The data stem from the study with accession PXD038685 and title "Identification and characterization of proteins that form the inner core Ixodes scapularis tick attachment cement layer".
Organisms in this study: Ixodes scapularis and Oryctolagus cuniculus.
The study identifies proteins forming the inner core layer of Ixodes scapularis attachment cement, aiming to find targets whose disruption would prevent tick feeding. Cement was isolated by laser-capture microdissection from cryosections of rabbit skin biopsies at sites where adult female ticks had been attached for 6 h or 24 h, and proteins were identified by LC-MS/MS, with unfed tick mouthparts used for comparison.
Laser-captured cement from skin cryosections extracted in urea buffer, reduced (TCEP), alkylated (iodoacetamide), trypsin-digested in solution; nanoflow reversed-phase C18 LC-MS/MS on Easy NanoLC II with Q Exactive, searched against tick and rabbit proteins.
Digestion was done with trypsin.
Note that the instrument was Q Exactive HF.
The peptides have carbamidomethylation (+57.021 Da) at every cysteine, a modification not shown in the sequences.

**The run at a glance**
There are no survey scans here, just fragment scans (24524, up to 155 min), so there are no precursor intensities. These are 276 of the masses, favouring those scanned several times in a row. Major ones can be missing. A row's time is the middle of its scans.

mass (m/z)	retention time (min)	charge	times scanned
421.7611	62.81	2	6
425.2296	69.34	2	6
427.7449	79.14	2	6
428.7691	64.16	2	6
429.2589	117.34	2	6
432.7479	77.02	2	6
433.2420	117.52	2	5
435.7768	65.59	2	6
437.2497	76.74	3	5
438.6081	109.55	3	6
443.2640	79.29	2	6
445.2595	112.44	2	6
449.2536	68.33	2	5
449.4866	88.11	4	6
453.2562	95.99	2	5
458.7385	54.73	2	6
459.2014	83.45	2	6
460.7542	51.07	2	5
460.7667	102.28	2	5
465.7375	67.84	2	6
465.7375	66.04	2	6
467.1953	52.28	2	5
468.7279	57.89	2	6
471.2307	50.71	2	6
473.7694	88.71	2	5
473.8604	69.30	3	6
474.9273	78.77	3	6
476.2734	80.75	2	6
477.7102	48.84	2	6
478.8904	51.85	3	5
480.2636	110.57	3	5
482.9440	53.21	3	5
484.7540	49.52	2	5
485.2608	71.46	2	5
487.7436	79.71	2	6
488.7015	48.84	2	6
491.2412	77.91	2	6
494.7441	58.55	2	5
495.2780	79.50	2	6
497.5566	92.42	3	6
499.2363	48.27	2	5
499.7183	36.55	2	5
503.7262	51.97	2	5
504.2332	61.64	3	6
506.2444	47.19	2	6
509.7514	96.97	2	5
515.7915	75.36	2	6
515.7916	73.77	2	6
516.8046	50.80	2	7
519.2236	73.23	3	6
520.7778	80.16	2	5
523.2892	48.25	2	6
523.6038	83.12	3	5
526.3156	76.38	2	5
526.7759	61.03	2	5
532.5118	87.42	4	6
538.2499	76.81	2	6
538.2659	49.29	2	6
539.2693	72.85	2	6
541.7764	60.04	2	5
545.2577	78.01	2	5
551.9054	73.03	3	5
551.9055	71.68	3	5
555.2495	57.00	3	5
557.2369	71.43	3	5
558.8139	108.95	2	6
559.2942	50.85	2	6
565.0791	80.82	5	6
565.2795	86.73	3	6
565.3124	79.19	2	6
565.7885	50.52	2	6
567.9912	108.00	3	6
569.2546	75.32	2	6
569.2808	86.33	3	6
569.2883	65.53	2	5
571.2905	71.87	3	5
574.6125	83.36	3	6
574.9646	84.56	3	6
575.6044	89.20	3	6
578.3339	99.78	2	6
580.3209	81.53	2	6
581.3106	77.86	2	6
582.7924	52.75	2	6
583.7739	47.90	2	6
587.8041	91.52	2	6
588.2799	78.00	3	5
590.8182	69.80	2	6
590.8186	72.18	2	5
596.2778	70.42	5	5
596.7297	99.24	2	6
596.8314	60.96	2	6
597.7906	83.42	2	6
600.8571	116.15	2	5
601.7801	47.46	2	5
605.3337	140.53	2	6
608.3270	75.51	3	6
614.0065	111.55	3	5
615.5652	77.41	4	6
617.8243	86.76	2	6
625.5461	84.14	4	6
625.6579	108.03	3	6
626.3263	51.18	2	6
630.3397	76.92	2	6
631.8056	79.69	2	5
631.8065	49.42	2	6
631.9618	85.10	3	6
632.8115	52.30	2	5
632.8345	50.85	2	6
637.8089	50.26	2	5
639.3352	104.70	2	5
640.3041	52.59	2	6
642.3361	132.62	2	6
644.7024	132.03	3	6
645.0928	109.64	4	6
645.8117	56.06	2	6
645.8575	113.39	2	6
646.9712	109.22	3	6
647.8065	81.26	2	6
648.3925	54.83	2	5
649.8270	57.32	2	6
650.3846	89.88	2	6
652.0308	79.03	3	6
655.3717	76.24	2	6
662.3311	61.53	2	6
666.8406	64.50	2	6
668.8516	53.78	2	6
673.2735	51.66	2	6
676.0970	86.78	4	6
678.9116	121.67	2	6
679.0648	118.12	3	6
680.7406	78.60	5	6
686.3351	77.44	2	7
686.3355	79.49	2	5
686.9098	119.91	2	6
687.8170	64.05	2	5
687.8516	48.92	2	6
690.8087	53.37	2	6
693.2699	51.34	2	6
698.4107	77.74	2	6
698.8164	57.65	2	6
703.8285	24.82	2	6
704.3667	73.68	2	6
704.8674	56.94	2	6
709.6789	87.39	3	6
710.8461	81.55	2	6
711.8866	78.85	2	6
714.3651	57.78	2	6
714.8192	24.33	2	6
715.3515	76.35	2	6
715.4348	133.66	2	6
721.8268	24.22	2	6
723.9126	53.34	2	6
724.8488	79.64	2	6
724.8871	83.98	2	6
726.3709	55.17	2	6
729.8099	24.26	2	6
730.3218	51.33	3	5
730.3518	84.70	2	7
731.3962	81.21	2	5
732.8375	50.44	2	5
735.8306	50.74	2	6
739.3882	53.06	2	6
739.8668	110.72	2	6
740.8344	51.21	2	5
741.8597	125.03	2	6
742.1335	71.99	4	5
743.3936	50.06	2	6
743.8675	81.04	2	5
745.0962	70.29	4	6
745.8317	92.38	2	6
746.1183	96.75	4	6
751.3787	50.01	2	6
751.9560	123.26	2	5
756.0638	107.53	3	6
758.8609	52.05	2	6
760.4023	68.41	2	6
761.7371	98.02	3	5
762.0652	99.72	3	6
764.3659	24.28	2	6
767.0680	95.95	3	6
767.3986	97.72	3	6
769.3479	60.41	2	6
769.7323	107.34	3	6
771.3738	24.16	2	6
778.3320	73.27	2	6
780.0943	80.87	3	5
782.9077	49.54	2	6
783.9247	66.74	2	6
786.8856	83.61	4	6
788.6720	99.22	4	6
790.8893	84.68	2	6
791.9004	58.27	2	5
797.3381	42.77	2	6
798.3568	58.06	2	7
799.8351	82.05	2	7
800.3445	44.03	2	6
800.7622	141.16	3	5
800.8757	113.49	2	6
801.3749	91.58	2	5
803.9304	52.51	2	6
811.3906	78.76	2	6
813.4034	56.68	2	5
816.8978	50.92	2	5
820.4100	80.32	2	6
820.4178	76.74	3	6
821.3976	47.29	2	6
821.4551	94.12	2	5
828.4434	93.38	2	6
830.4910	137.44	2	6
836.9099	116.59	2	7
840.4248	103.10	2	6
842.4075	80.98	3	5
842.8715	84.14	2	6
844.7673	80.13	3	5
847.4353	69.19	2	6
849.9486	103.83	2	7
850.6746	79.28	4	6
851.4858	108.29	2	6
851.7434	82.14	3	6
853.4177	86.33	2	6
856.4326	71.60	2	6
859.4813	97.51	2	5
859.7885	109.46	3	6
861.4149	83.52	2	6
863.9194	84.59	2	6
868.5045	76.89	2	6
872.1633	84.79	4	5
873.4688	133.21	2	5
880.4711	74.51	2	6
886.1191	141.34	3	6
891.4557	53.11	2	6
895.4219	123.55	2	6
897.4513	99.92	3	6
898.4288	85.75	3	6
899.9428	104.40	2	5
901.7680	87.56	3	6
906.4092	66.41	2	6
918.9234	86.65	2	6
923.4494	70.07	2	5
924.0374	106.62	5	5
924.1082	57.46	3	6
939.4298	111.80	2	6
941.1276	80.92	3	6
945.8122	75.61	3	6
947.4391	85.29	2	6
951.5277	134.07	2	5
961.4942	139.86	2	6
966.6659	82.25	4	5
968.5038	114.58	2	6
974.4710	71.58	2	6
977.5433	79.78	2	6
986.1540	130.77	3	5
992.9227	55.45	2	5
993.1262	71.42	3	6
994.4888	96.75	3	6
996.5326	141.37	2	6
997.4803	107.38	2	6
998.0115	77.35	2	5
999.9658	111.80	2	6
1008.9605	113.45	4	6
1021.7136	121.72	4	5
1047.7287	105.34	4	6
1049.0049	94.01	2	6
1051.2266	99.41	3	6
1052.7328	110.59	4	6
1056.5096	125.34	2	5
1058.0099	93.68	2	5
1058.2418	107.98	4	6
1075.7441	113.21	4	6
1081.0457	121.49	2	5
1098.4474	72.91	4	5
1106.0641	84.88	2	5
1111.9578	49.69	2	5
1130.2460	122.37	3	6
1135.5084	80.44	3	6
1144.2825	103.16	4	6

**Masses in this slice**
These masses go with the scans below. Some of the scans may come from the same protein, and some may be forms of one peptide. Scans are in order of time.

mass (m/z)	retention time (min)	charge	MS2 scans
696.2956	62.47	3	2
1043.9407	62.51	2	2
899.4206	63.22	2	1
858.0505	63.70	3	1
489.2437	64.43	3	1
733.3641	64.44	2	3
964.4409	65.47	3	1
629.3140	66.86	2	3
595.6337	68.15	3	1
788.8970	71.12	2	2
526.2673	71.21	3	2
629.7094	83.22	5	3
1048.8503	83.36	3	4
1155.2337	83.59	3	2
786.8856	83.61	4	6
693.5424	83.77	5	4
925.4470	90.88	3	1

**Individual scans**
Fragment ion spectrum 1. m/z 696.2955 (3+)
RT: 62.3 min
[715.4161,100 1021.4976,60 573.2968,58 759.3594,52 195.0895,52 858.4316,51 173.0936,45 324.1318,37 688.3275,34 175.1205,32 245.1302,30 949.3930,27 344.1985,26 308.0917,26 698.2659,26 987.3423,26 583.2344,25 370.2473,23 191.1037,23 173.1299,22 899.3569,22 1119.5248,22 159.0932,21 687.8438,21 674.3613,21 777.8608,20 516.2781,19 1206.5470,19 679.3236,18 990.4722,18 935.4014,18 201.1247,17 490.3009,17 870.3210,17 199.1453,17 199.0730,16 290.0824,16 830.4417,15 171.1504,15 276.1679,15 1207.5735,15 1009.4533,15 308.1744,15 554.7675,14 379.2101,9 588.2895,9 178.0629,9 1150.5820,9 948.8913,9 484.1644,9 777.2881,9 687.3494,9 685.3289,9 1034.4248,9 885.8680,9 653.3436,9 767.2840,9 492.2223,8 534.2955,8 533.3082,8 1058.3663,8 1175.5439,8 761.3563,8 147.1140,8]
Annotation:
173.0936,y2-H2O
191.1037,y2
195.0895,b2
324.1318,b3
344.1985,internal PFV
484.1644,b4
516.2781,y5-H2O
534.2955,y5
583.2344,b5
653.3436,y6-H2O
698.2659,b6
777.2881,b13++
899.3569,b15++
948.8913,b16++
987.3423,b8
1058.3663,b9
Possible peptides:
1) GHECVDCEAQETHPFVAT [confident]
Protein: Putative vitellogenin-2 (A0A4D5RG15)

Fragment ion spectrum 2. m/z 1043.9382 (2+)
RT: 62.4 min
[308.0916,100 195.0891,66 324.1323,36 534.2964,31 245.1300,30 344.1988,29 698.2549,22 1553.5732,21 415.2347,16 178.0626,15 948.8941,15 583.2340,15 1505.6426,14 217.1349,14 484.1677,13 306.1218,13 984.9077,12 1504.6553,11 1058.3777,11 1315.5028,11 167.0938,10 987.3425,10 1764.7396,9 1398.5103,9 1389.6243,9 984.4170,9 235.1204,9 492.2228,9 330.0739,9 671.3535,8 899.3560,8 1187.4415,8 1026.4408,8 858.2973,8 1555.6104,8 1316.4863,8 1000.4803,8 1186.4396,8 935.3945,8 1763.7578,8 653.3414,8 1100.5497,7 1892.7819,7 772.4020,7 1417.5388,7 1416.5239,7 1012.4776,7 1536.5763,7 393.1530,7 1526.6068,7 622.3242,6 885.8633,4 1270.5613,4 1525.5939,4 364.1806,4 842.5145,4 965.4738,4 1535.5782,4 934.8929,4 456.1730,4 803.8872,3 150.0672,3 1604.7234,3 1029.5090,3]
Same neutral mass as scan 1, in a different charge state and at about the same time. The peaks in common include that scan's b4, b5, b6, b8, b9, b15++, b16++ and y5.
Annotation:
167.0938,a2
195.0891,b2
217.1349,internal PF-CO
235.1204,internal HP
245.1300,internal PF
306.1218,b3-H2O
324.1323,b3
344.1988,internal PFV
415.2347,internal PFVA
456.1730,a4
484.1677,b4
534.2964,y5
583.2340,b5
653.3414,y6-H2O
671.3535,y6
698.2549,b6
772.4020,y7
858.2973,b7
899.3560,b15++
948.8941,b16++
984.4170,b17++
987.3425,b8
1012.4776,y9-NH3
1029.5090,y9
1058.3777,b9
1100.5497,y10
1186.4396,b10
1187.4415,b10 isotope
1315.5028,b11
1389.6243,y12
1398.5103,b12-H2O
1416.5239,b12
1417.5388,b12 isotope
1504.6553,y13
1525.5939,a13
1526.6068,a13 isotope
1535.5782,b13-H2O
1536.5763,b13-NH3
1553.5732,b13
1763.7578,y15
1892.7819,y16
Possible peptides:
1) GHECVDCEAQETHPFVAT [confident]
Protein: Putative vitellogenin-2 (A0A4D5RG15)

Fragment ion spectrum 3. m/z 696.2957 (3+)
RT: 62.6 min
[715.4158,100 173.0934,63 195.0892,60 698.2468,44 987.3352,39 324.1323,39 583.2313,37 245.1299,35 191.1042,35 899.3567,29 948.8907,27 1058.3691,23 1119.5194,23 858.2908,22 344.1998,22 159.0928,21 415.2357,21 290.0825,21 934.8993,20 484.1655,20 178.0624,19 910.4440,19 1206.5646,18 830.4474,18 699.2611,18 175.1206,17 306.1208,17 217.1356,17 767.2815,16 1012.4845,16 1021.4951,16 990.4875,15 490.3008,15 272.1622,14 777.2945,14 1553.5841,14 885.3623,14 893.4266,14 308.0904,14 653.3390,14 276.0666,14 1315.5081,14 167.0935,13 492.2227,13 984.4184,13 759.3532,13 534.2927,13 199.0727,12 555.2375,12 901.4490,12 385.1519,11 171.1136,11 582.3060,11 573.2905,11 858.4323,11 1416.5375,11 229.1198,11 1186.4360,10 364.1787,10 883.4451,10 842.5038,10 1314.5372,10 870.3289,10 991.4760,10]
Same precursor as scan 1 and at about the same time. Recurring here: that scan's b5, b8, b9, b13++, b15++, b16++, y2 and y5.
Annotation:
167.0935,a2
171.1136,internal VA
173.0934,y2-H2O
191.1042,y2
195.0892,b2
217.1356,internal PF-CO
245.1299,internal PF
272.1622,y3-H2O
276.0666,internal DC
290.0825,internal EC
306.1208,b3-H2O
324.1323,b3
344.1998,internal PFV
415.2357,internal PFVA
484.1655,b4
534.2927,y5
555.2375,a5
583.2313,b5
653.3390,y6-H2O
777.2945,b13++
858.2908,b7
883.4451,y8-H2O
899.3567,b15++
901.4490,y8
948.8907,b16++
984.4184,b17++
987.3352,b8
1012.4845,y9-NH3
1058.3691,b9
1186.4360,b10
1416.5375,b12
1553.5841,b13
Possible peptides:
1) GHECVDCEAQETHPFVAT [confident]
Protein: Putative vitellogenin-2 (A0A4D5RG15)

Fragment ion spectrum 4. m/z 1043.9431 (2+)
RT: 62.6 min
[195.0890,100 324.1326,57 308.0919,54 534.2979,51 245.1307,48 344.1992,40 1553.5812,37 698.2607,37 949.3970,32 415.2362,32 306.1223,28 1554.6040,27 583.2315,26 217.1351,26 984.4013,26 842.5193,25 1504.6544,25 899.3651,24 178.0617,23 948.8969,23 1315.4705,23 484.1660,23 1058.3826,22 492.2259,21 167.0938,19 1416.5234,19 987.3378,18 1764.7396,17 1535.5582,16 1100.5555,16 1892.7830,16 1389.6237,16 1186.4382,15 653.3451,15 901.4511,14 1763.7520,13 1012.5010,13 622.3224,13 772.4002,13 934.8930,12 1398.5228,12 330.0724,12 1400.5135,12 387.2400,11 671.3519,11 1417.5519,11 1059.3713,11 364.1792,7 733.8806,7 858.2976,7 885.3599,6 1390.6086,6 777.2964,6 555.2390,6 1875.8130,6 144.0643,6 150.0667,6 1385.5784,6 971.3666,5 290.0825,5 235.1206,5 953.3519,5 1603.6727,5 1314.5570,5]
Same neutral mass as scan 3, in a different charge state and at about the same time. The peaks in common include that scan's b12, b13, b13++, b15++, b16++, b17++, y5 and y8.
Annotation:
167.0938,a2
195.0890,b2
217.1351,internal PF-CO
235.1206,internal HP
245.1307,internal PF
290.0825,internal EC
306.1223,b3-H2O
324.1326,b3
344.1992,internal PFV
415.2362,internal PFVA
484.1660,b4
534.2979,y5
555.2390,a5
583.2315,b5
653.3451,y6-H2O
671.3519,y6
698.2607,b6
772.4002,y7
777.2964,b13++
858.2976,b7
899.3651,b15++
901.4511,y8
948.8969,b16++
949.3970,b16++ isotope
984.4013,b17++
987.3378,b8
1012.5010,y9-NH3
1058.3826,b9
1100.5555,y10
1186.4382,b10
1315.4705,b11
1389.6237,y12
1398.5228,b12-H2O
1416.5234,b12
1504.6544,y13
1535.5582,b13-H2O
1553.5812,b13
1763.7520,y15
1892.7830,y16
Possible peptides:
1) GHECVDCEAQETHPFVAT [confident]
Protein: Putative vitellogenin-2 (A0A4D5RG15)

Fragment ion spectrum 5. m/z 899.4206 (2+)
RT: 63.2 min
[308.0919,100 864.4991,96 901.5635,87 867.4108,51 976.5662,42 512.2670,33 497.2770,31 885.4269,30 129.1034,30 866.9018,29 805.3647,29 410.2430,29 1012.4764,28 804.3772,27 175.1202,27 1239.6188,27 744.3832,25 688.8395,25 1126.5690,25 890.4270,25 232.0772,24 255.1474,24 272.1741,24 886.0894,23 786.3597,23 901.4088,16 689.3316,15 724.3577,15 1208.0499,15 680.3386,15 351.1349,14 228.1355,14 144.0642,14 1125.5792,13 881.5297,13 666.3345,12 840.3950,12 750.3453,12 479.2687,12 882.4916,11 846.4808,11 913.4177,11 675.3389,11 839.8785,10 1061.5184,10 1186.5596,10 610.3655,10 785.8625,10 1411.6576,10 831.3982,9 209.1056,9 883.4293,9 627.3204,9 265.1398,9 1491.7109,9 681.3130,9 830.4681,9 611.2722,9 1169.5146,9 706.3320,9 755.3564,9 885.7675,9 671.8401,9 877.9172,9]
Annotation:
351.1349,y3
680.3386,b12-NH3++
688.8395,b12++
706.3320,y12++
724.3577,b13++
750.3453,b7
786.3597,y7
804.3772,b14++
839.8785,b15++
867.4108,y8-H2O
885.4269,y8
890.4270,prec-H2O++
913.4177,b8
1012.4764,b9
1125.5792,b10
1239.6188,b11
1411.6576,y12
Possible peptides:
1) LDGTPEHYVINHACAT [confident]
Protein: Putative vitellogenin-2 (A0A4D5RG15)

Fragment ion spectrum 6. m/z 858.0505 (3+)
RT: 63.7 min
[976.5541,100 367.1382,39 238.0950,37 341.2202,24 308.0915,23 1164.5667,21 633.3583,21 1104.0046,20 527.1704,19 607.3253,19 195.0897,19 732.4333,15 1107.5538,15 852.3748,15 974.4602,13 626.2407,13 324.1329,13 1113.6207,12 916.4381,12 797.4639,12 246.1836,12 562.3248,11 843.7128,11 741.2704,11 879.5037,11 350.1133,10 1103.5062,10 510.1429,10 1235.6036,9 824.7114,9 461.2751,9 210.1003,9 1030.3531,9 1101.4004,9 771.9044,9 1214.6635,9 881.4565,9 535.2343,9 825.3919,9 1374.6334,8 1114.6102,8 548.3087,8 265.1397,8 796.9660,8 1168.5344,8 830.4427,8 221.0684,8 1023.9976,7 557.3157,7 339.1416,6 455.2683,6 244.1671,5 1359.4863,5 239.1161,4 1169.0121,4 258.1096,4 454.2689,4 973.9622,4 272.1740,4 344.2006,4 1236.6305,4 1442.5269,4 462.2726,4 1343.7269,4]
Annotation:
210.1003,a2
238.0950,b2
239.1161,internal TH
246.1836,y2
258.1096,internal QE
339.1416,a3
344.2006,internal PFV
367.1382,b3
461.2751,y4
527.1704,b4
548.3087,y10-H2O++
557.3157,y10++
562.3248,y5
626.2407,b5
633.3583,y6
732.4333,y7
741.2704,b6
771.9044,y14++
824.7114,y21+++
852.3748,prec-NH3+++
879.5037,y8
916.4381,y16++
973.9622,y17++
976.5541,y9
1030.3531,b8
1103.5062,y19++
1104.0046,y19++ isotope
1113.6207,y10
1214.6635,y11
1343.7269,y12
1442.5269,b12-NH3
Possible peptides:
1) (+43.01)-GHECVDCEAQETHPFVATSQVK [fairly confident]
Protein: Putative vitellogenin-2 (A0A4D5RG15)

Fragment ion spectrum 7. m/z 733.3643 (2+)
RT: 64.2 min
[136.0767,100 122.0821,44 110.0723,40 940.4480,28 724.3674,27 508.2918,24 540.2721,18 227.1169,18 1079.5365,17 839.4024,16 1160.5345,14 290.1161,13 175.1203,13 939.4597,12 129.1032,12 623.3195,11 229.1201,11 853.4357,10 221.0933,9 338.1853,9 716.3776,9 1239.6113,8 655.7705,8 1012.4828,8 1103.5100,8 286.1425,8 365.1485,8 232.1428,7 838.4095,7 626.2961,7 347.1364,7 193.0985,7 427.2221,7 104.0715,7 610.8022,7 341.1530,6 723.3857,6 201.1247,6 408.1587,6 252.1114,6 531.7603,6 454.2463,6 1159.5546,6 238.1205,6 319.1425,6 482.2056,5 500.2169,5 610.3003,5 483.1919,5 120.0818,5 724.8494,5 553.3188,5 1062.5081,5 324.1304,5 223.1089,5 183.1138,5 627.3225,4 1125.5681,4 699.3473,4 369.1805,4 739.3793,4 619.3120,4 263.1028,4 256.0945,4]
Against scan 5, the neutral mass is about 332.11 Da lighter. Shared peaks include scan 5's b9, b10 and b11. Shifted by that mass, divided by the ion's charge: scan 5's y7 to 454.2463 (y4 here), y8 to 553.3188 (y5 here), y12 to 1079.5365 (y9 here), y12++ to 540.2721 (y9++ here).
Annotation:
110.0723,immonium H
136.0767,immonium Y
201.1247,a2
227.1169,y2
229.1201,b2
252.1114,internal NH
286.1425,b3
324.1304,y3-NH3
369.1805,b4-H2O
427.2221,y7++
454.2463,y4
531.7603,y9-NH3++
540.2721,y9++
553.3188,y5
610.3003,y11-H2O++
610.8022,y11-NH3++
619.3120,y11++
626.2961,internal PEHYV
699.3473,y6-NH3
716.3776,y6
724.3674,prec-H2O++
724.8494,prec-NH3++
739.3793,internal PEHYVI
853.4357,y7
1012.4828,b9
1062.5081,y9-NH3
1079.5365,y9
1125.5681,b10
1239.6113,b11
Possible peptides:
1) LDGTPEHYVINHA [confident]
Protein: Putative vitellogenin-2 (A0A4D5RG15)

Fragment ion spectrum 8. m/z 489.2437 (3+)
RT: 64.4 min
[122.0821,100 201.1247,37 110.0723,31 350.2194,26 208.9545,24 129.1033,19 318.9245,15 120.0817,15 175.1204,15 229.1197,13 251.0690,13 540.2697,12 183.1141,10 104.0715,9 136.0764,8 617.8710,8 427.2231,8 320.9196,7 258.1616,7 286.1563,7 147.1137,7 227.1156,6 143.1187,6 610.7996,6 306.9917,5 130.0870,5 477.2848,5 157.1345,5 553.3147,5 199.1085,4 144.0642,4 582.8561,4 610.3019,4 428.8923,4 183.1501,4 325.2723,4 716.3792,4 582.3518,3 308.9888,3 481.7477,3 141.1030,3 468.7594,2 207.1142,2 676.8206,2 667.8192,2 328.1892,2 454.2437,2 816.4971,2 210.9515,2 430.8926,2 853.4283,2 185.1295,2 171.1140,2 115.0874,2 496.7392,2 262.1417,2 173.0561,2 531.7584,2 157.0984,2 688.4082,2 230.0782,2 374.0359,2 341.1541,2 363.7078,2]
The same neutral mass as scan 7, at another charge and at about the same time. The peaks in common include that scan's b2, y2, y4, y5, y6, y7, y7++ and y9++.
Annotation:
110.0723,immonium H
136.0764,immonium Y
201.1247,a2
227.1156,y2
229.1197,b2
341.1541,y3
427.2231,y7++
454.2437,y4
531.7584,y9-NH3++
540.2697,y9++
553.3147,y5
610.3019,y11-H2O++
610.7996,y11-NH3++
667.8192,y12-H2O++
676.8206,y12++
716.3792,y6
853.4283,y7
Possible peptides:
1) LDGTPEHYVINHA [confident]
Protein: Putative vitellogenin-2 (A0A4D5RG15)

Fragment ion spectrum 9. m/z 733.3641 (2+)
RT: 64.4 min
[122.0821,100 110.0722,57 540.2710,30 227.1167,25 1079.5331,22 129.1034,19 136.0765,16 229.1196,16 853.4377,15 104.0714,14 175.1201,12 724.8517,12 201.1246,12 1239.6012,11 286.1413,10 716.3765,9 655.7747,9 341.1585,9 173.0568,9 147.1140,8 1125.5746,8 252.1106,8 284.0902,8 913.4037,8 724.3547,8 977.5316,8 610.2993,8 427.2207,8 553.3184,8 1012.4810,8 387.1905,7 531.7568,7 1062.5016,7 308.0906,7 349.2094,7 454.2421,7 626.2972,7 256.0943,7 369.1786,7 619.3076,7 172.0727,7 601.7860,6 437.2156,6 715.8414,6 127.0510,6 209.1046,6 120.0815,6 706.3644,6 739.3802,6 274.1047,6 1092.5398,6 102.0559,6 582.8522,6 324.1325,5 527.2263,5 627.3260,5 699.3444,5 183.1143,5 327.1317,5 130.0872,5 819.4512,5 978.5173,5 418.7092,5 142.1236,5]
Same precursor as scan 7 and at about the same time. Shared peaks include scan 7's y4, y5, y6, y7, y7++, y9, y9++ and y11++.
Annotation:
102.0559,immonium E
110.0722,immonium H
136.0765,immonium Y
173.0568,internal DG
201.1246,a2
209.1046,y2-H2O
227.1167,y2
229.1196,b2
252.1106,internal NH
256.0943,internal DGT-H2O
274.1047,internal DGT
286.1413,b3
324.1325,y3-NH3
341.1585,y3
369.1786,b4-H2O
387.1905,b4
418.7092,y7-NH3++
427.2207,y7++
437.2156,y4-NH3
454.2421,y4
527.2263,internal PEHY
531.7568,y9-NH3++
540.2710,y9++
553.3184,y5
610.2993,y11-H2O++
619.3076,y11++
626.2972,internal PEHYV
699.3444,y6-NH3
716.3765,y6
724.3547,prec-H2O++
724.8517,prec-NH3++
739.3802,internal PEHYVI
853.4377,y7
913.4037,b8
1012.4810,b9
1062.5016,y9-NH3
1079.5331,y9
1125.5746,b10
1239.6012,b11
Possible peptides:
1) LDGTPEHYVINHA [confident]
Protein: Putative vitellogenin-2 (A0A4D5RG15)

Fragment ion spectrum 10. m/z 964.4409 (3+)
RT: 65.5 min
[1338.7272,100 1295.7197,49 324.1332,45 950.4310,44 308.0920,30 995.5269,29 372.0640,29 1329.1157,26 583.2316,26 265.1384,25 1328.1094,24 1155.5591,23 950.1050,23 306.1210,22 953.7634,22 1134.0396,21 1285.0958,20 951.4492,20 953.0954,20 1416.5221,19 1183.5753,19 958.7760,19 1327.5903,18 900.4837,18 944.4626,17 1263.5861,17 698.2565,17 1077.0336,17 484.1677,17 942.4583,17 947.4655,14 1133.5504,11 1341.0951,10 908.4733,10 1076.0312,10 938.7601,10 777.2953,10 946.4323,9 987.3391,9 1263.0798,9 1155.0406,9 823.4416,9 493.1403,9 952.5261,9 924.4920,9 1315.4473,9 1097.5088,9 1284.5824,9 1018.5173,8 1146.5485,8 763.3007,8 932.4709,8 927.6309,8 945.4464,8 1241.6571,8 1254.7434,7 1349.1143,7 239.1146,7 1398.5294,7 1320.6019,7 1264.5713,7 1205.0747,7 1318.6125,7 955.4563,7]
Compared with scan 4, the neutral mass is about 804.43 Da heavier. Recurring here: that scan's b3, b4, b5, b6, b8, b11, b12 and b13++. Shifted by that mass: scan 4's y5 to 1338.7272 (y11 here).
Annotation:
306.1210,b3-H2O
324.1332,b3
484.1677,b4
583.2316,b5
698.2565,b6
777.2953,b13++
823.4416,y6
908.4733,y15-H2O++
924.4920,y7
944.4626,y16-NH3++
958.7760,prec-NH3+++
987.3391,b8
995.5269,y8
1097.5088,y18++
1155.0406,y19++
1241.6571,y10
1284.5824,y21++
1315.4473,b11
1338.7272,y11
1349.1143,y22++
1398.5294,b12-H2O
1416.5221,b12
Possible peptides:
1) GHECVDCEAQETHPFVATSQVK(+43.01)YR [fairly confident]
Protein: Putative vitellogenin-2 (A0A4D5RG15)

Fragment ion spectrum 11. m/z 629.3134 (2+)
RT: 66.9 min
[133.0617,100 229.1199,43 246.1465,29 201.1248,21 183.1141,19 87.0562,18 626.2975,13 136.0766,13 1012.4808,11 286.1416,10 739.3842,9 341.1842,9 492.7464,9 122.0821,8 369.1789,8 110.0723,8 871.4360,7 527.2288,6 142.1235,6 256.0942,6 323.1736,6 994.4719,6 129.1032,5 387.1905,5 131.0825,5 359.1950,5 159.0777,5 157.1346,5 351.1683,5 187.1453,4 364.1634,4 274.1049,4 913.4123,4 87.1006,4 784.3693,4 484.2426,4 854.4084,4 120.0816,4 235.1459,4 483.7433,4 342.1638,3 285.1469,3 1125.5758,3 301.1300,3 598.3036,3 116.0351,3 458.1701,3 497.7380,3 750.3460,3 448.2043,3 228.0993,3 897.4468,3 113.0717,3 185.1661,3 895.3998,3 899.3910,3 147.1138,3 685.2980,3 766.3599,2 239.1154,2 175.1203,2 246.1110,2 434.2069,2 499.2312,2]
Against scan 8, this peptide measures about 208.10 Da lighter. Recurring here: scan 8's b2. Shifted by that mass, divided by the ion's charge: scan 8's y3 to 133.0617 (y1 here), y4 to 246.1465 (y2 here), y7++ to 323.1736 (y5++ here).
Annotation:
87.0562,immonium N
110.0723,immonium H
116.0351,y1-NH3
131.0825,internal GT-CO
133.0617,y1
136.0766,immonium Y
159.0777,internal GT
201.1248,a2
229.1199,b2
246.1465,y2
256.0942,internal DGT-H2O
274.1049,internal DGT
286.1416,b3
301.1300,internal HY
323.1736,y5++
359.1950,a4
364.1634,internal PEH
369.1789,b4-H2O
387.1905,b4
448.2043,b8-H2O++
484.2426,b5
497.7380,b9-H2O++
527.2288,internal PEHY
626.2975,internal PEHYV
739.3842,internal PEHYVI
750.3460,b7
854.4084,y7-NH3
871.4360,y7
895.3998,b8-H2O
913.4123,b8
994.4719,b9-H2O
1012.4808,b9
1125.5758,b10
Possible peptides:
1) LDGTPEHYVIN [confident]
Protein: Putative vitellogenin-2 (A0A4D5RG15)

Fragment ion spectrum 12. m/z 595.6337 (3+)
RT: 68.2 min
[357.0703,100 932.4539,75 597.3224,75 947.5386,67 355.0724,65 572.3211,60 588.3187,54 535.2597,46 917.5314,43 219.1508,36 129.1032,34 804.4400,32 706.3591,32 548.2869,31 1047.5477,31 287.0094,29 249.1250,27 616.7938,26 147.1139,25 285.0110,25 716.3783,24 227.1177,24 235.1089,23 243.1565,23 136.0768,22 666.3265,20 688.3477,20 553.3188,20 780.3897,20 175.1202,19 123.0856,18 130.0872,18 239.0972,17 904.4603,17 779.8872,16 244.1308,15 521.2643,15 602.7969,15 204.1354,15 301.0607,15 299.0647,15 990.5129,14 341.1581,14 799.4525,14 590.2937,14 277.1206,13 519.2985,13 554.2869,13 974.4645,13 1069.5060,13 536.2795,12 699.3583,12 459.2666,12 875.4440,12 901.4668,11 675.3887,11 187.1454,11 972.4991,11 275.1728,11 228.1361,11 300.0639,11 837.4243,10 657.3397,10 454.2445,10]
Against scan 7, the neutral mass is about 319.17 Da heavier. The peaks in common include that scan's y2, y4, y5 and y6. Moved by the same mass: scan 7's b2 to 548.2869 (b4 here).
Annotation:
136.0768,immonium Y
227.1177,y2
341.1581,y3
454.2445,y4
535.2597,b9++
536.2795,y5-NH3
548.2869,b4
553.3188,y5
616.7938,b10++
666.3265,b11++
688.3477,b6-H2O
699.3583,y6-NH3
706.3591,b6
716.3783,y6
779.8872,b13++
780.3897,b13++ isotope
904.4603,a8
932.4539,b8
1069.5060,b9
Possible peptides:
1) YRLDGTPEHYVINHA [confident]
Protein: Putative vitellogenin-2 (A0A4D5RG15)

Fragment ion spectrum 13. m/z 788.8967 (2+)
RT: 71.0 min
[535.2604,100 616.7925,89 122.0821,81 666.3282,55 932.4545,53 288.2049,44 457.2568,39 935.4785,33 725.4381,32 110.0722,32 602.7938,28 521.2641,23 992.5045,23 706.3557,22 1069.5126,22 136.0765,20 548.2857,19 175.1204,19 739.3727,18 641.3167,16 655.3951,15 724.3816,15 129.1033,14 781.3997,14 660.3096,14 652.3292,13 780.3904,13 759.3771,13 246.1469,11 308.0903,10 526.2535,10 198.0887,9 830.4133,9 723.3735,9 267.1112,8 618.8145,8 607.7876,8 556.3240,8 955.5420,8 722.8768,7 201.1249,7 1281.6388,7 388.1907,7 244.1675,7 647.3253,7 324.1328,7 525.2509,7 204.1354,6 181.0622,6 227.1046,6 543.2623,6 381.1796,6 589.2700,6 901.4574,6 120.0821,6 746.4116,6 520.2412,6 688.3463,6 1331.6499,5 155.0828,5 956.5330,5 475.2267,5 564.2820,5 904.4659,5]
Relative to scan 12, this peptide measures about 208.10 Da lighter. Shared peaks include that scan's b4, b6, b8, b9, b9++, b10++ and b11++. Moved by the same mass: that scan's y4 to 246.1469 (y2 here).
Annotation:
110.0722,immonium H
136.0765,immonium Y
227.1046,internal PE
246.1469,y2
267.1112,internal EH
526.2535,b9-H2O++
535.2604,b9++
548.2857,b4
607.7876,b10-H2O++
616.7925,b10++
666.3282,b11++
688.3463,b6-H2O
706.3557,b6
722.8768,b12++
723.3735,b12++ isotope
780.3904,prec-NH3++
932.4545,b8
1069.5126,b9
1331.6499,b11
Possible peptides:
1) YRLDGTPEHYVIN [confident]
Protein: Putative vitellogenin-2 (A0A4D5RG15)

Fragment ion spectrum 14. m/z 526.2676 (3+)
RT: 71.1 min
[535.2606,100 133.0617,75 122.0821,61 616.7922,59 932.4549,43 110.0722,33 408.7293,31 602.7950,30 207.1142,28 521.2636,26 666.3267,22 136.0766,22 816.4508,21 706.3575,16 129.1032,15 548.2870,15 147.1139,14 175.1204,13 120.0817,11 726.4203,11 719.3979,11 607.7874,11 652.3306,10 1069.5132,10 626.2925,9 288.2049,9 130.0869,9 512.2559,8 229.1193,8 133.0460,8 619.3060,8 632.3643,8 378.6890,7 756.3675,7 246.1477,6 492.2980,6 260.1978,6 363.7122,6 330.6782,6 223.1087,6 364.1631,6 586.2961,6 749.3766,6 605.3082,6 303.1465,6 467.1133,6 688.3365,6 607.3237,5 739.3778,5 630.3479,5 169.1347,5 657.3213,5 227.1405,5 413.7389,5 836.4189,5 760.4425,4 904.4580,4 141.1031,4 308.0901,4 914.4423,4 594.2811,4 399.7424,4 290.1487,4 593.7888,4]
Same neutral mass as scan 13, in a different charge state and at about the same time. Shared peaks include scan 13's b4, b6, b8, b9, b9++, b10++, b11++ and y2.
Annotation:
110.0722,immonium H
133.0617,y1
136.0766,immonium Y
229.1193,y2-NH3
246.1477,y2
303.1465,b2-NH3
364.1631,internal PEH
378.6890,y6-H2O++
535.2606,b9++
548.2870,b4
605.3082,b5
607.7874,b10-H2O++
616.7922,b10++
657.3213,b11-H2O++
666.3267,b11++
706.3575,b6
739.3778,internal PEHYVI
756.3675,y6-H2O
904.4580,a8
914.4423,b8-H2O
932.4549,b8
1069.5132,b9
Possible peptides:
1) YRLDGTPEHYVIN [confident]
Protein: Putative vitellogenin-2 (A0A4D5RG15)

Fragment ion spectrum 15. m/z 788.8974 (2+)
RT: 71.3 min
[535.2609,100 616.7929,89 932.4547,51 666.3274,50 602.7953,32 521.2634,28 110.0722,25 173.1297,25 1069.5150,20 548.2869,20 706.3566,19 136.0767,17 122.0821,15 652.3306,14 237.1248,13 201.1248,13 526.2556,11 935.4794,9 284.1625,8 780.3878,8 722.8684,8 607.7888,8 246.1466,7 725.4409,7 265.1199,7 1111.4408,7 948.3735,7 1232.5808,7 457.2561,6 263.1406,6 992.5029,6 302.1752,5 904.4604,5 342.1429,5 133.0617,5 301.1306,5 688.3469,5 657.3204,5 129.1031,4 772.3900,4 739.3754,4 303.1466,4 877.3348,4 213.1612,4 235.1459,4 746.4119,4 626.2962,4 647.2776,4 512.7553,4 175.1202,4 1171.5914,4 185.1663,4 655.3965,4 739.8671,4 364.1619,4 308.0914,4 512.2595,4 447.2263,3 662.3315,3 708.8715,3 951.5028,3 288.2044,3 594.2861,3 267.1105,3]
The same neutral mass as scan 14, at another charge and at about the same time. Recurring here: scan 14's b6, b8, b9, b9++, b10++, b11++, y1 and y2.
Annotation:
110.0722,immonium H
133.0617,y1
136.0767,immonium Y
185.1663,internal VI-CO
213.1612,internal VI
235.1459,internal YV-CO
246.1466,y2
263.1406,internal YV
267.1105,internal EH
301.1306,internal HY
303.1466,b2-NH3
364.1619,internal PEH
526.2556,b9-H2O++
535.2609,b9++
548.2869,b4
607.7888,b10-H2O++
616.7929,b10++
626.2962,internal PEHYV
657.3204,b11-H2O++
666.3274,b11++
688.3469,b6-H2O
706.3566,b6
722.8684,b12++
780.3878,prec-NH3++
904.4604,a8
932.4547,b8
1069.5150,b9
1232.5808,b10
Possible peptides:
1) YRLDGTPEHYVIN [confident]
Protein: Putative vitellogenin-2 (A0A4D5RG15)

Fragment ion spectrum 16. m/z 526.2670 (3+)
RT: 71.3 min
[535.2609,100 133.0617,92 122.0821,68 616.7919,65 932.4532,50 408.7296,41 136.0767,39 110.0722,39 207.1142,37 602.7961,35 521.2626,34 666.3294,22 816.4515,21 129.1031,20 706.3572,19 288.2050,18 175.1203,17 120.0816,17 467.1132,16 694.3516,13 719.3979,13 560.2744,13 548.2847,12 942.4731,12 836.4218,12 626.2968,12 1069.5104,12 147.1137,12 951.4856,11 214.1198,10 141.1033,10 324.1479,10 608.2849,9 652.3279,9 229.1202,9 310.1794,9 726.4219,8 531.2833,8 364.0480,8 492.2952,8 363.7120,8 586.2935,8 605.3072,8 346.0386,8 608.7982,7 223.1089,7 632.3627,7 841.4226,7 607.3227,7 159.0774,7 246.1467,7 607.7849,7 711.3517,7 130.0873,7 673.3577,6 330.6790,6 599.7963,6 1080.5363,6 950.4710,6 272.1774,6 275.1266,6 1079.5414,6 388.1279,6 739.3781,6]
Same neutral mass as scan 13, in a different charge state and at about the same time. Recurring here: scan 13's b4, b6, b8, b9, b9++, b10++, b11++ and y2.
Annotation:
110.0722,immonium H
133.0617,y1
136.0767,immonium Y
159.0774,internal GT
229.1202,y2-NH3
246.1467,y2
535.2609,b9++
548.2847,b4
605.3072,b5
607.7849,b10-H2O++
608.2849,b10-NH3++
616.7919,b10++
626.2968,internal PEHYV
666.3294,b11++
706.3572,b6
739.3781,internal PEHYVI
932.4532,b8
1069.5104,b9
Possible peptides:
1) YRLDGTPEHYVIN [confident]
Protein: Putative vitellogenin-2 (A0A4D5RG15)

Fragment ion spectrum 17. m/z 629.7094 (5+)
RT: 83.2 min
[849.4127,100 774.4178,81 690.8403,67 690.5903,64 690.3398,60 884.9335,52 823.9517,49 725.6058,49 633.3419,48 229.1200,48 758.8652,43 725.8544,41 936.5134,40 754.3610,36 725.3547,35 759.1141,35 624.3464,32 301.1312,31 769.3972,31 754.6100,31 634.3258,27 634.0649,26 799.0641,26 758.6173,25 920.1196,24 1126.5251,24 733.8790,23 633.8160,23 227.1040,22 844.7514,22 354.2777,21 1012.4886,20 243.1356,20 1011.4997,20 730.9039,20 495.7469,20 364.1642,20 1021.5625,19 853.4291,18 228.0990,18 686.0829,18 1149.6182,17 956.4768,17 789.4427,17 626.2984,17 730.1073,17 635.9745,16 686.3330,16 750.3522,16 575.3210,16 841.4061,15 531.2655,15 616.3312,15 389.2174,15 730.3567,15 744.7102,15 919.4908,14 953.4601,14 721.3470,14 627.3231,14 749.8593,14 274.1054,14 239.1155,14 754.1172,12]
Compared with scan 11, this peptide measures about 1886.90 Da heavier. Recurring here: scan 11's b2, b7 and b9.
Annotation:
229.1200,b2
274.1054,internal DGT
364.1642,internal PEH
389.2174,y4
575.3210,y10++
626.2984,prec-NH3^5
633.3419,y6
635.9745,y17+++
733.8790,y13++
744.7102,y20+++
750.3522,b7
769.3972,y14++
789.4427,y7
799.0641,y21+++
844.7514,y22+++
849.4127,y15++
884.9335,y16++
919.4908,y8-NH3
920.1196,y24+++
936.5134,y8
953.4601,y17++
1012.4886,b9
1149.6182,y10
Possible peptides:
1) LDGTPEHYVINHACATSENVFRPFGQGK [confident]
Protein: Putative vitellogenin-2 (A0A4D5RG15)

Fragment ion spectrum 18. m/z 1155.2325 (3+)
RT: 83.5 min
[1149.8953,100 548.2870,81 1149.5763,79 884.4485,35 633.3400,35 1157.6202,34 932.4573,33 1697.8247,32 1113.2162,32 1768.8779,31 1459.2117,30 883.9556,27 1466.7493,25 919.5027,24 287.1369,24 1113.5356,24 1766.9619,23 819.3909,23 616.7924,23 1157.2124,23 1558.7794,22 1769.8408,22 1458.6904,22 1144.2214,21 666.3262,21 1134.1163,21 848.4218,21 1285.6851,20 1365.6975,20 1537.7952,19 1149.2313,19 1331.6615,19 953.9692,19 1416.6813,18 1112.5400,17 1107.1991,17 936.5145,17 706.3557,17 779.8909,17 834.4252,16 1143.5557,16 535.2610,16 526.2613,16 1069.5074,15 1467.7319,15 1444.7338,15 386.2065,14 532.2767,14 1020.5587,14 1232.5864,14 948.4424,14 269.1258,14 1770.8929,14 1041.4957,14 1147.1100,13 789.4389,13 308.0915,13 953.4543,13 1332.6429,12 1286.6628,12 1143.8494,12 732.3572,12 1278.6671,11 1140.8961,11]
Against scan 17, this peptide measures about 319.17 Da heavier. The peaks in common include scan 17's y6, y7, y8 and y17++. Shifted by that mass: that scan's b2 to 548.2870 (b4 here), b7 to 1069.5074 (b9 here), b9 to 1331.6615 (b11 here).
Annotation:
526.2613,b9-H2O++
535.2610,b9++
548.2870,b4
616.7924,b10++
633.3400,y6
666.3262,b11++
706.3557,b6
779.8909,b13++
789.4389,y7
848.4218,b14++
932.4573,b8
936.5145,y8
953.4543,y17++
1041.4957,b18-NH3++
1069.5074,b9
1149.2313,prec-H2O+++
1232.5864,b10
1278.6671,y11
1331.6615,b11
1365.6975,y12
1444.7338,b12
1458.6904,y26++
1466.7493,y13
1537.7952,y14
1558.7794,b13
1697.8247,y15
1768.8779,y16
Possible peptides:
1) YRLDGTPEHYVINHACATSENVFRPFGQGK [confident]
Protein: Putative vitellogenin-2 (A0A4D5RG15)

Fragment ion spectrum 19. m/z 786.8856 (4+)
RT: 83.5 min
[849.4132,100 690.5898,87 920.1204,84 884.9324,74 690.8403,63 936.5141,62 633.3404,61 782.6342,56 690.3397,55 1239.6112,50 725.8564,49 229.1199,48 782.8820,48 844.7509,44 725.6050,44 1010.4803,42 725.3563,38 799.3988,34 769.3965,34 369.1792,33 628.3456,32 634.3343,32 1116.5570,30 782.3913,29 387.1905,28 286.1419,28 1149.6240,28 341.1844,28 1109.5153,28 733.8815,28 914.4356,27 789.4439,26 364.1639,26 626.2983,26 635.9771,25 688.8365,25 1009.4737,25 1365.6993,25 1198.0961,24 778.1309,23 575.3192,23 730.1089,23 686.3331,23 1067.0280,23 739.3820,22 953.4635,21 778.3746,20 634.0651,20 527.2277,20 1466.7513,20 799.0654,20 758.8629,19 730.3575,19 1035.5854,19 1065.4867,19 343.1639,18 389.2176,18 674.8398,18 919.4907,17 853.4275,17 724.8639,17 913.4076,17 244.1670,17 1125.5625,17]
Same neutral mass as scan 17, at another charge and at about the same time. The peaks in common include scan 17's y14++, y15++, y16++, y17++, y17+++, y21+++, y22+++ and y24+++.
Annotation:
229.1199,b2
286.1419,b3
343.1639,internal ENV
364.1639,internal PEH
369.1792,b4-H2O
387.1905,b4
389.2176,y4
527.2277,internal PEHY
575.3192,y10++
626.2983,internal PEHYV
633.3404,y6
635.9771,y17+++
674.8398,y12-NH3++
688.8365,b12++
733.8815,y13++
739.3820,internal PEHYVI
769.3965,y14++
782.6342,prec-NH3++++
782.8820,prec-NH3++++ isotope
789.4439,y7
799.0654,y21+++
799.3988,y21+++ isotope
844.7509,y22+++
849.4132,y15++
884.9324,y16++
913.4076,b8
919.4907,y8-NH3
920.1204,y24+++
936.5141,y8
953.4635,y17++
1010.4803,y18++
1035.5854,y9
1067.0280,y19++
1116.5570,y20++
1125.5625,b10
1149.6240,y10
1198.0961,y21++
1239.6112,b11
1365.6993,y12
1466.7513,y13
Possible peptides:
1) LDGTPEHYVINHACATSENVFRPFGQGK [confident]
Protein: Putative vitellogenin-2 (A0A4D5RG15)

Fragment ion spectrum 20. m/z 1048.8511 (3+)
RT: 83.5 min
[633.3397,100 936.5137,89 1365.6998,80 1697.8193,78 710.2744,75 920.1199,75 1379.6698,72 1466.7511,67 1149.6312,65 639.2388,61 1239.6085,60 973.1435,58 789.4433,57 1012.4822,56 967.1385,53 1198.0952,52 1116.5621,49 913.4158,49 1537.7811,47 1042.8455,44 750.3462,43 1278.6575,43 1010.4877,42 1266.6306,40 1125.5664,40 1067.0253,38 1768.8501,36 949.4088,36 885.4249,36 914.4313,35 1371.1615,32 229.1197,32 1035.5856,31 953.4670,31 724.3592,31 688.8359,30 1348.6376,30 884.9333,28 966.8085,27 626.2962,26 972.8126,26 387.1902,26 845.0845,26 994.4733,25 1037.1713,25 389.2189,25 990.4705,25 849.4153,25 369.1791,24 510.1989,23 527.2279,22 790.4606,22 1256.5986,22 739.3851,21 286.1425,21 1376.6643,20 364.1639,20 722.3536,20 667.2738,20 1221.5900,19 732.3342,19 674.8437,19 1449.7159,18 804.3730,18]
Same neutral mass as scan 19, at another charge and at about the same time. The peaks in common include that scan's y13, y15++, y16++, y17++, y18++, y19++, y20++ and y21++.
Annotation:
229.1197,b2
286.1425,b3
364.1639,internal PEH
369.1791,b4-H2O
387.1902,b4
389.2189,y4
527.2279,internal PEHY
626.2962,internal PEHYV
633.3397,y6
674.8437,y12-NH3++
688.8359,b12++
722.3536,a7
724.3592,b13++
732.3342,b7-H2O
739.3851,internal PEHYVI
750.3462,b7
789.4433,y7
804.3730,b14++
849.4153,y15++
884.9333,y16++
913.4158,b8
936.5137,y8
953.4670,y17++
972.8126,y26+++
973.1435,y26+++ isotope
994.4733,b9-H2O
1010.4877,y18++
1012.4822,b9
1035.5856,y9
1042.8455,prec-H2O+++
1067.0253,y19++
1116.5621,y20++
1125.5664,b10
1149.6312,y10
1198.0952,y21++
1221.5900,b11-H2O
1239.6085,b11
1256.5986,b22++
1266.6306,y22++
1278.6575,y11
1365.6998,y12
1371.1615,y24-NH3++
1376.6643,b12
1379.6698,y24++
1449.7159,y13-NH3
1466.7511,y13
1537.7811,y14
1697.8193,y15
1768.8501,y16
Possible peptides:
1) LDGTPEHYVINHACATSENVFRPFGQGK [fairly confident]
Protein: Putative vitellogenin-2 (A0A4D5RG15)

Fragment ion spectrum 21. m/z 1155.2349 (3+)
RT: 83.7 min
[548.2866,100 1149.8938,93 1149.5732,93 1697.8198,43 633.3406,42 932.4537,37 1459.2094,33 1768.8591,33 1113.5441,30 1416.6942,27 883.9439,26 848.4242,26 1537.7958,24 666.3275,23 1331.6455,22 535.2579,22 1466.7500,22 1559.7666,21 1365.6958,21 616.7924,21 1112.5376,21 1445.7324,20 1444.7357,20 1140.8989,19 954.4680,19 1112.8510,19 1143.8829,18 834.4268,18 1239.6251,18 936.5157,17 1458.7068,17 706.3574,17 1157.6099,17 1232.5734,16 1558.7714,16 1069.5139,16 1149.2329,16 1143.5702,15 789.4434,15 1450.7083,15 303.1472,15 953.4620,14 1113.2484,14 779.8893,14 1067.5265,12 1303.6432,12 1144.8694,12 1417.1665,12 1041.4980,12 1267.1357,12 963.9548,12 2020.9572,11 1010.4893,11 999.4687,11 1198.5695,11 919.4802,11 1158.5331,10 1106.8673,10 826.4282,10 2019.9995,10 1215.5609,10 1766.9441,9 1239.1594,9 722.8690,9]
Same precursor as scan 18 and at about the same time. Recurring here: that scan's y8, y12, y13, y14, y15, y16, y17++ and y26++.
Annotation:
303.1472,b2-NH3
535.2579,b9++
548.2866,b4
616.7924,b10++
633.3406,y6
666.3275,b11++
706.3574,b6
722.8690,b12++
779.8893,b13++
789.4434,y7
848.4242,b14++
883.9439,b15++
919.4802,y8-NH3
932.4537,b8
936.5157,y8
953.4620,y17++
963.9548,b16++
999.4687,b17++
1010.4893,y18++
1069.5139,b9
1149.2329,prec-H2O+++
1215.5609,b10-NH3
1232.5734,b10
1331.6455,b11
1365.6958,y12
1444.7357,b12
1445.7324,b12 isotope
1458.7068,y26++
1459.2094,y26++ isotope
1466.7500,y13
1537.7958,y14
1558.7714,b13
1559.7666,b13 isotope
1697.8198,y15
1768.8591,y16
Possible peptides:
1) YRLDGTPEHYVINHACATSENVFRPFGQGK [confident]
Protein: Putative vitellogenin-2 (A0A4D5RG15)

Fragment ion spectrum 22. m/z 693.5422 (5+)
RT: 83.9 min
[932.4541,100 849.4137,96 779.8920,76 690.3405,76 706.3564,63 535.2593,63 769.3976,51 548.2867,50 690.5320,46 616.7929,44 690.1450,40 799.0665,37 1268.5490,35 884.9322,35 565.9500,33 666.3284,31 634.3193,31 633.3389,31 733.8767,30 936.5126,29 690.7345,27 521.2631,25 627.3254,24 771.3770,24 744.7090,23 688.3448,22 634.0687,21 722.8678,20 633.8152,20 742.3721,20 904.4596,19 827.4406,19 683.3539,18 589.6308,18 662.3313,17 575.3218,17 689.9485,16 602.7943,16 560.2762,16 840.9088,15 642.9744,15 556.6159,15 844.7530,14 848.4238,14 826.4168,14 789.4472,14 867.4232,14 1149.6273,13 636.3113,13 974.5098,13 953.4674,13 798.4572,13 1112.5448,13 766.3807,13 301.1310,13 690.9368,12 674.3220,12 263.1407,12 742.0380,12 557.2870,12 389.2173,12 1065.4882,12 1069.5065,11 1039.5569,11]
The same neutral mass as scan 18, in a different charge state and at about the same time. The peaks in common include scan 18's b10++, b11++, b13++, b14++, y6, y7, y8 and y17++.
Annotation:
263.1407,internal YV
301.1310,internal HY
389.2173,y4
535.2593,b9++
548.2867,b4
565.9500,b14+++
575.3218,y10++
589.6308,b15+++
616.7929,b10++
633.3389,y6
642.9744,b16+++
666.3284,b11++
683.3539,y12++
688.3448,b6-H2O
706.3564,b6
722.8678,b12++
733.8767,y13++
744.7090,y20+++
769.3976,y14++
771.3770,b13-NH3++
779.8920,b13++
789.4472,y7
799.0665,y21+++
844.7530,y22+++
848.4238,b14++
849.4137,y15++
884.9322,y16++
904.4596,a8
932.4541,b8
936.5126,y8
953.4674,y17++
1069.5065,b9
1149.6273,y10
Possible peptides:
1) YRLDGTPEHYVINHACATSENVFRPFGQGK [confident]
Protein: Putative vitellogenin-2 (A0A4D5RG15)

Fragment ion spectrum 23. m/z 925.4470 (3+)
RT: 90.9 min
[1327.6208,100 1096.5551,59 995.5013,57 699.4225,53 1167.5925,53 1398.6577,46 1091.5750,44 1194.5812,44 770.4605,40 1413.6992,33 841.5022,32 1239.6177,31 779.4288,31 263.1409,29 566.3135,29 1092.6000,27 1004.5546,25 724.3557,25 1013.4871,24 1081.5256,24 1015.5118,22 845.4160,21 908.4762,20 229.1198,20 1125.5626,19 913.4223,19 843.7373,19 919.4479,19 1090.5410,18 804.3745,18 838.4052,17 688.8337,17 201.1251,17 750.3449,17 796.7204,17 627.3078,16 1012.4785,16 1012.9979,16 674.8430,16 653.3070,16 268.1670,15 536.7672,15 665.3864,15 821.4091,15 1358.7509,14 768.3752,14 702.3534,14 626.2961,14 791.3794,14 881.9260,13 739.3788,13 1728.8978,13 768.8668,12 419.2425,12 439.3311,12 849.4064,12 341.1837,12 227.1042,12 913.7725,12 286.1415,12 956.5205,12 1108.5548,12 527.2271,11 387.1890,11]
Compared with scan 17, the neutral mass is about 370.19 Da lighter. The peaks in common include that scan's b2, b7 and b9. Moved by the same mass, divided by the ion's charge: scan 17's y7 to 419.2425 (y3 here), y8 to 566.3135 (y4 here), y10 to 779.4288 (y6 here), y17++ to 768.3752 (y13++ here).
Annotation:
201.1251,a2
227.1042,internal PE
229.1198,b2
263.1409,y2
286.1415,b3
387.1890,b4
419.2425,y3
527.2271,internal PEHY
566.3135,y4
626.2961,internal PEHYV
665.3864,y5
688.8337,b12++
724.3557,b13++
739.3788,internal PEHYVI
750.3449,b7
768.3752,y13++
779.4288,y6
804.3745,b14++
849.4064,y22+++
881.9260,y15++
908.4762,y7
913.4223,b8
919.4479,prec-H2O+++
995.5013,y8
1012.4785,b9
1012.9979,y17++
1081.5256,y18++
1096.5551,y9
1125.5626,b10
1167.5925,y10
1194.5812,y20++
1239.6177,b11
1327.6208,y11
1398.6577,y12
Possible peptides:
1) LDGTPEHYVINHACATSENVFRPF [confident]
Protein: Putative vitellogenin-2 (A0A4D5RG15)

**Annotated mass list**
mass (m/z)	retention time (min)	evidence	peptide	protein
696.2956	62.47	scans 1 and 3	GHECVDCEAQETHPFVAT	Putative vitellogenin-2 (A0A4D5RG15)
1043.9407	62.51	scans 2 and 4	GHECVDCEAQETHPFVAT	Putative vitellogenin-2 (A0A4D5RG15)
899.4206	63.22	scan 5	LDGTPEHYVINHACAT	Putative vitellogenin-2 (A0A4D5RG15)
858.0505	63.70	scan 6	(+43.01)-GHECVDCEAQETHPFVATSQVK	Putative vitellogenin-2 (A0A4D5RG15)
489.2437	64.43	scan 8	LDGTPEHYVINHA	Putative vitellogenin-2 (A0A4D5RG15)
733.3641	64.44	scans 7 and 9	LDGTPEHYVINHA	Putative vitellogenin-2 (A0A4D5RG15)
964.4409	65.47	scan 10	GHECVDCEAQETHPFVATSQVK(+43.01)YR	Putative vitellogenin-2 (A0A4D5RG15)
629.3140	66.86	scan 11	LDGTPEHYVIN	Putative vitellogenin-2 (A0A4D5RG15)
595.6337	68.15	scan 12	YRLDGTPEHYVINHA	Putative vitellogenin-2 (A0A4D5RG15)
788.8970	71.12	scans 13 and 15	YRLDGTPEHYVIN	Putative vitellogenin-2 (A0A4D5RG15)
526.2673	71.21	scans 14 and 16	YRLDGTPEHYVIN	Putative vitellogenin-2 (A0A4D5RG15)
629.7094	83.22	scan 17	LDGTPEHYVINHACATSENVFRPFGQGK	Putative vitellogenin-2 (A0A4D5RG15)
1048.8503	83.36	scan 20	LDGTPEHYVINHACATSENVFRPFGQGK	Putative vitellogenin-2 (A0A4D5RG15)
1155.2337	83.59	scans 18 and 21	YRLDGTPEHYVINHACATSENVFRPFGQGK	Putative vitellogenin-2 (A0A4D5RG15)
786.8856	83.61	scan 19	LDGTPEHYVINHACATSENVFRPFGQGK	Putative vitellogenin-2 (A0A4D5RG15)
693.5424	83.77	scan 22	YRLDGTPEHYVINHACATSENVFRPFGQGK	Putative vitellogenin-2 (A0A4D5RG15)
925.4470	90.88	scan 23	LDGTPEHYVINHACATSENVFRPF	Putative vitellogenin-2 (A0A4D5RG15)

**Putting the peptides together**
- Scans 1, 2, 3, 4, 5, 6, 7, 8, 9, 10, 11, 12, 13, 14, 15, 16, 17, 18, 19, 20, 21, 22 and 23: 11 peptides of Putative vitellogenin-2 (A0A4D5RG15). These scans cover residues 199-250 of its 1537 residues.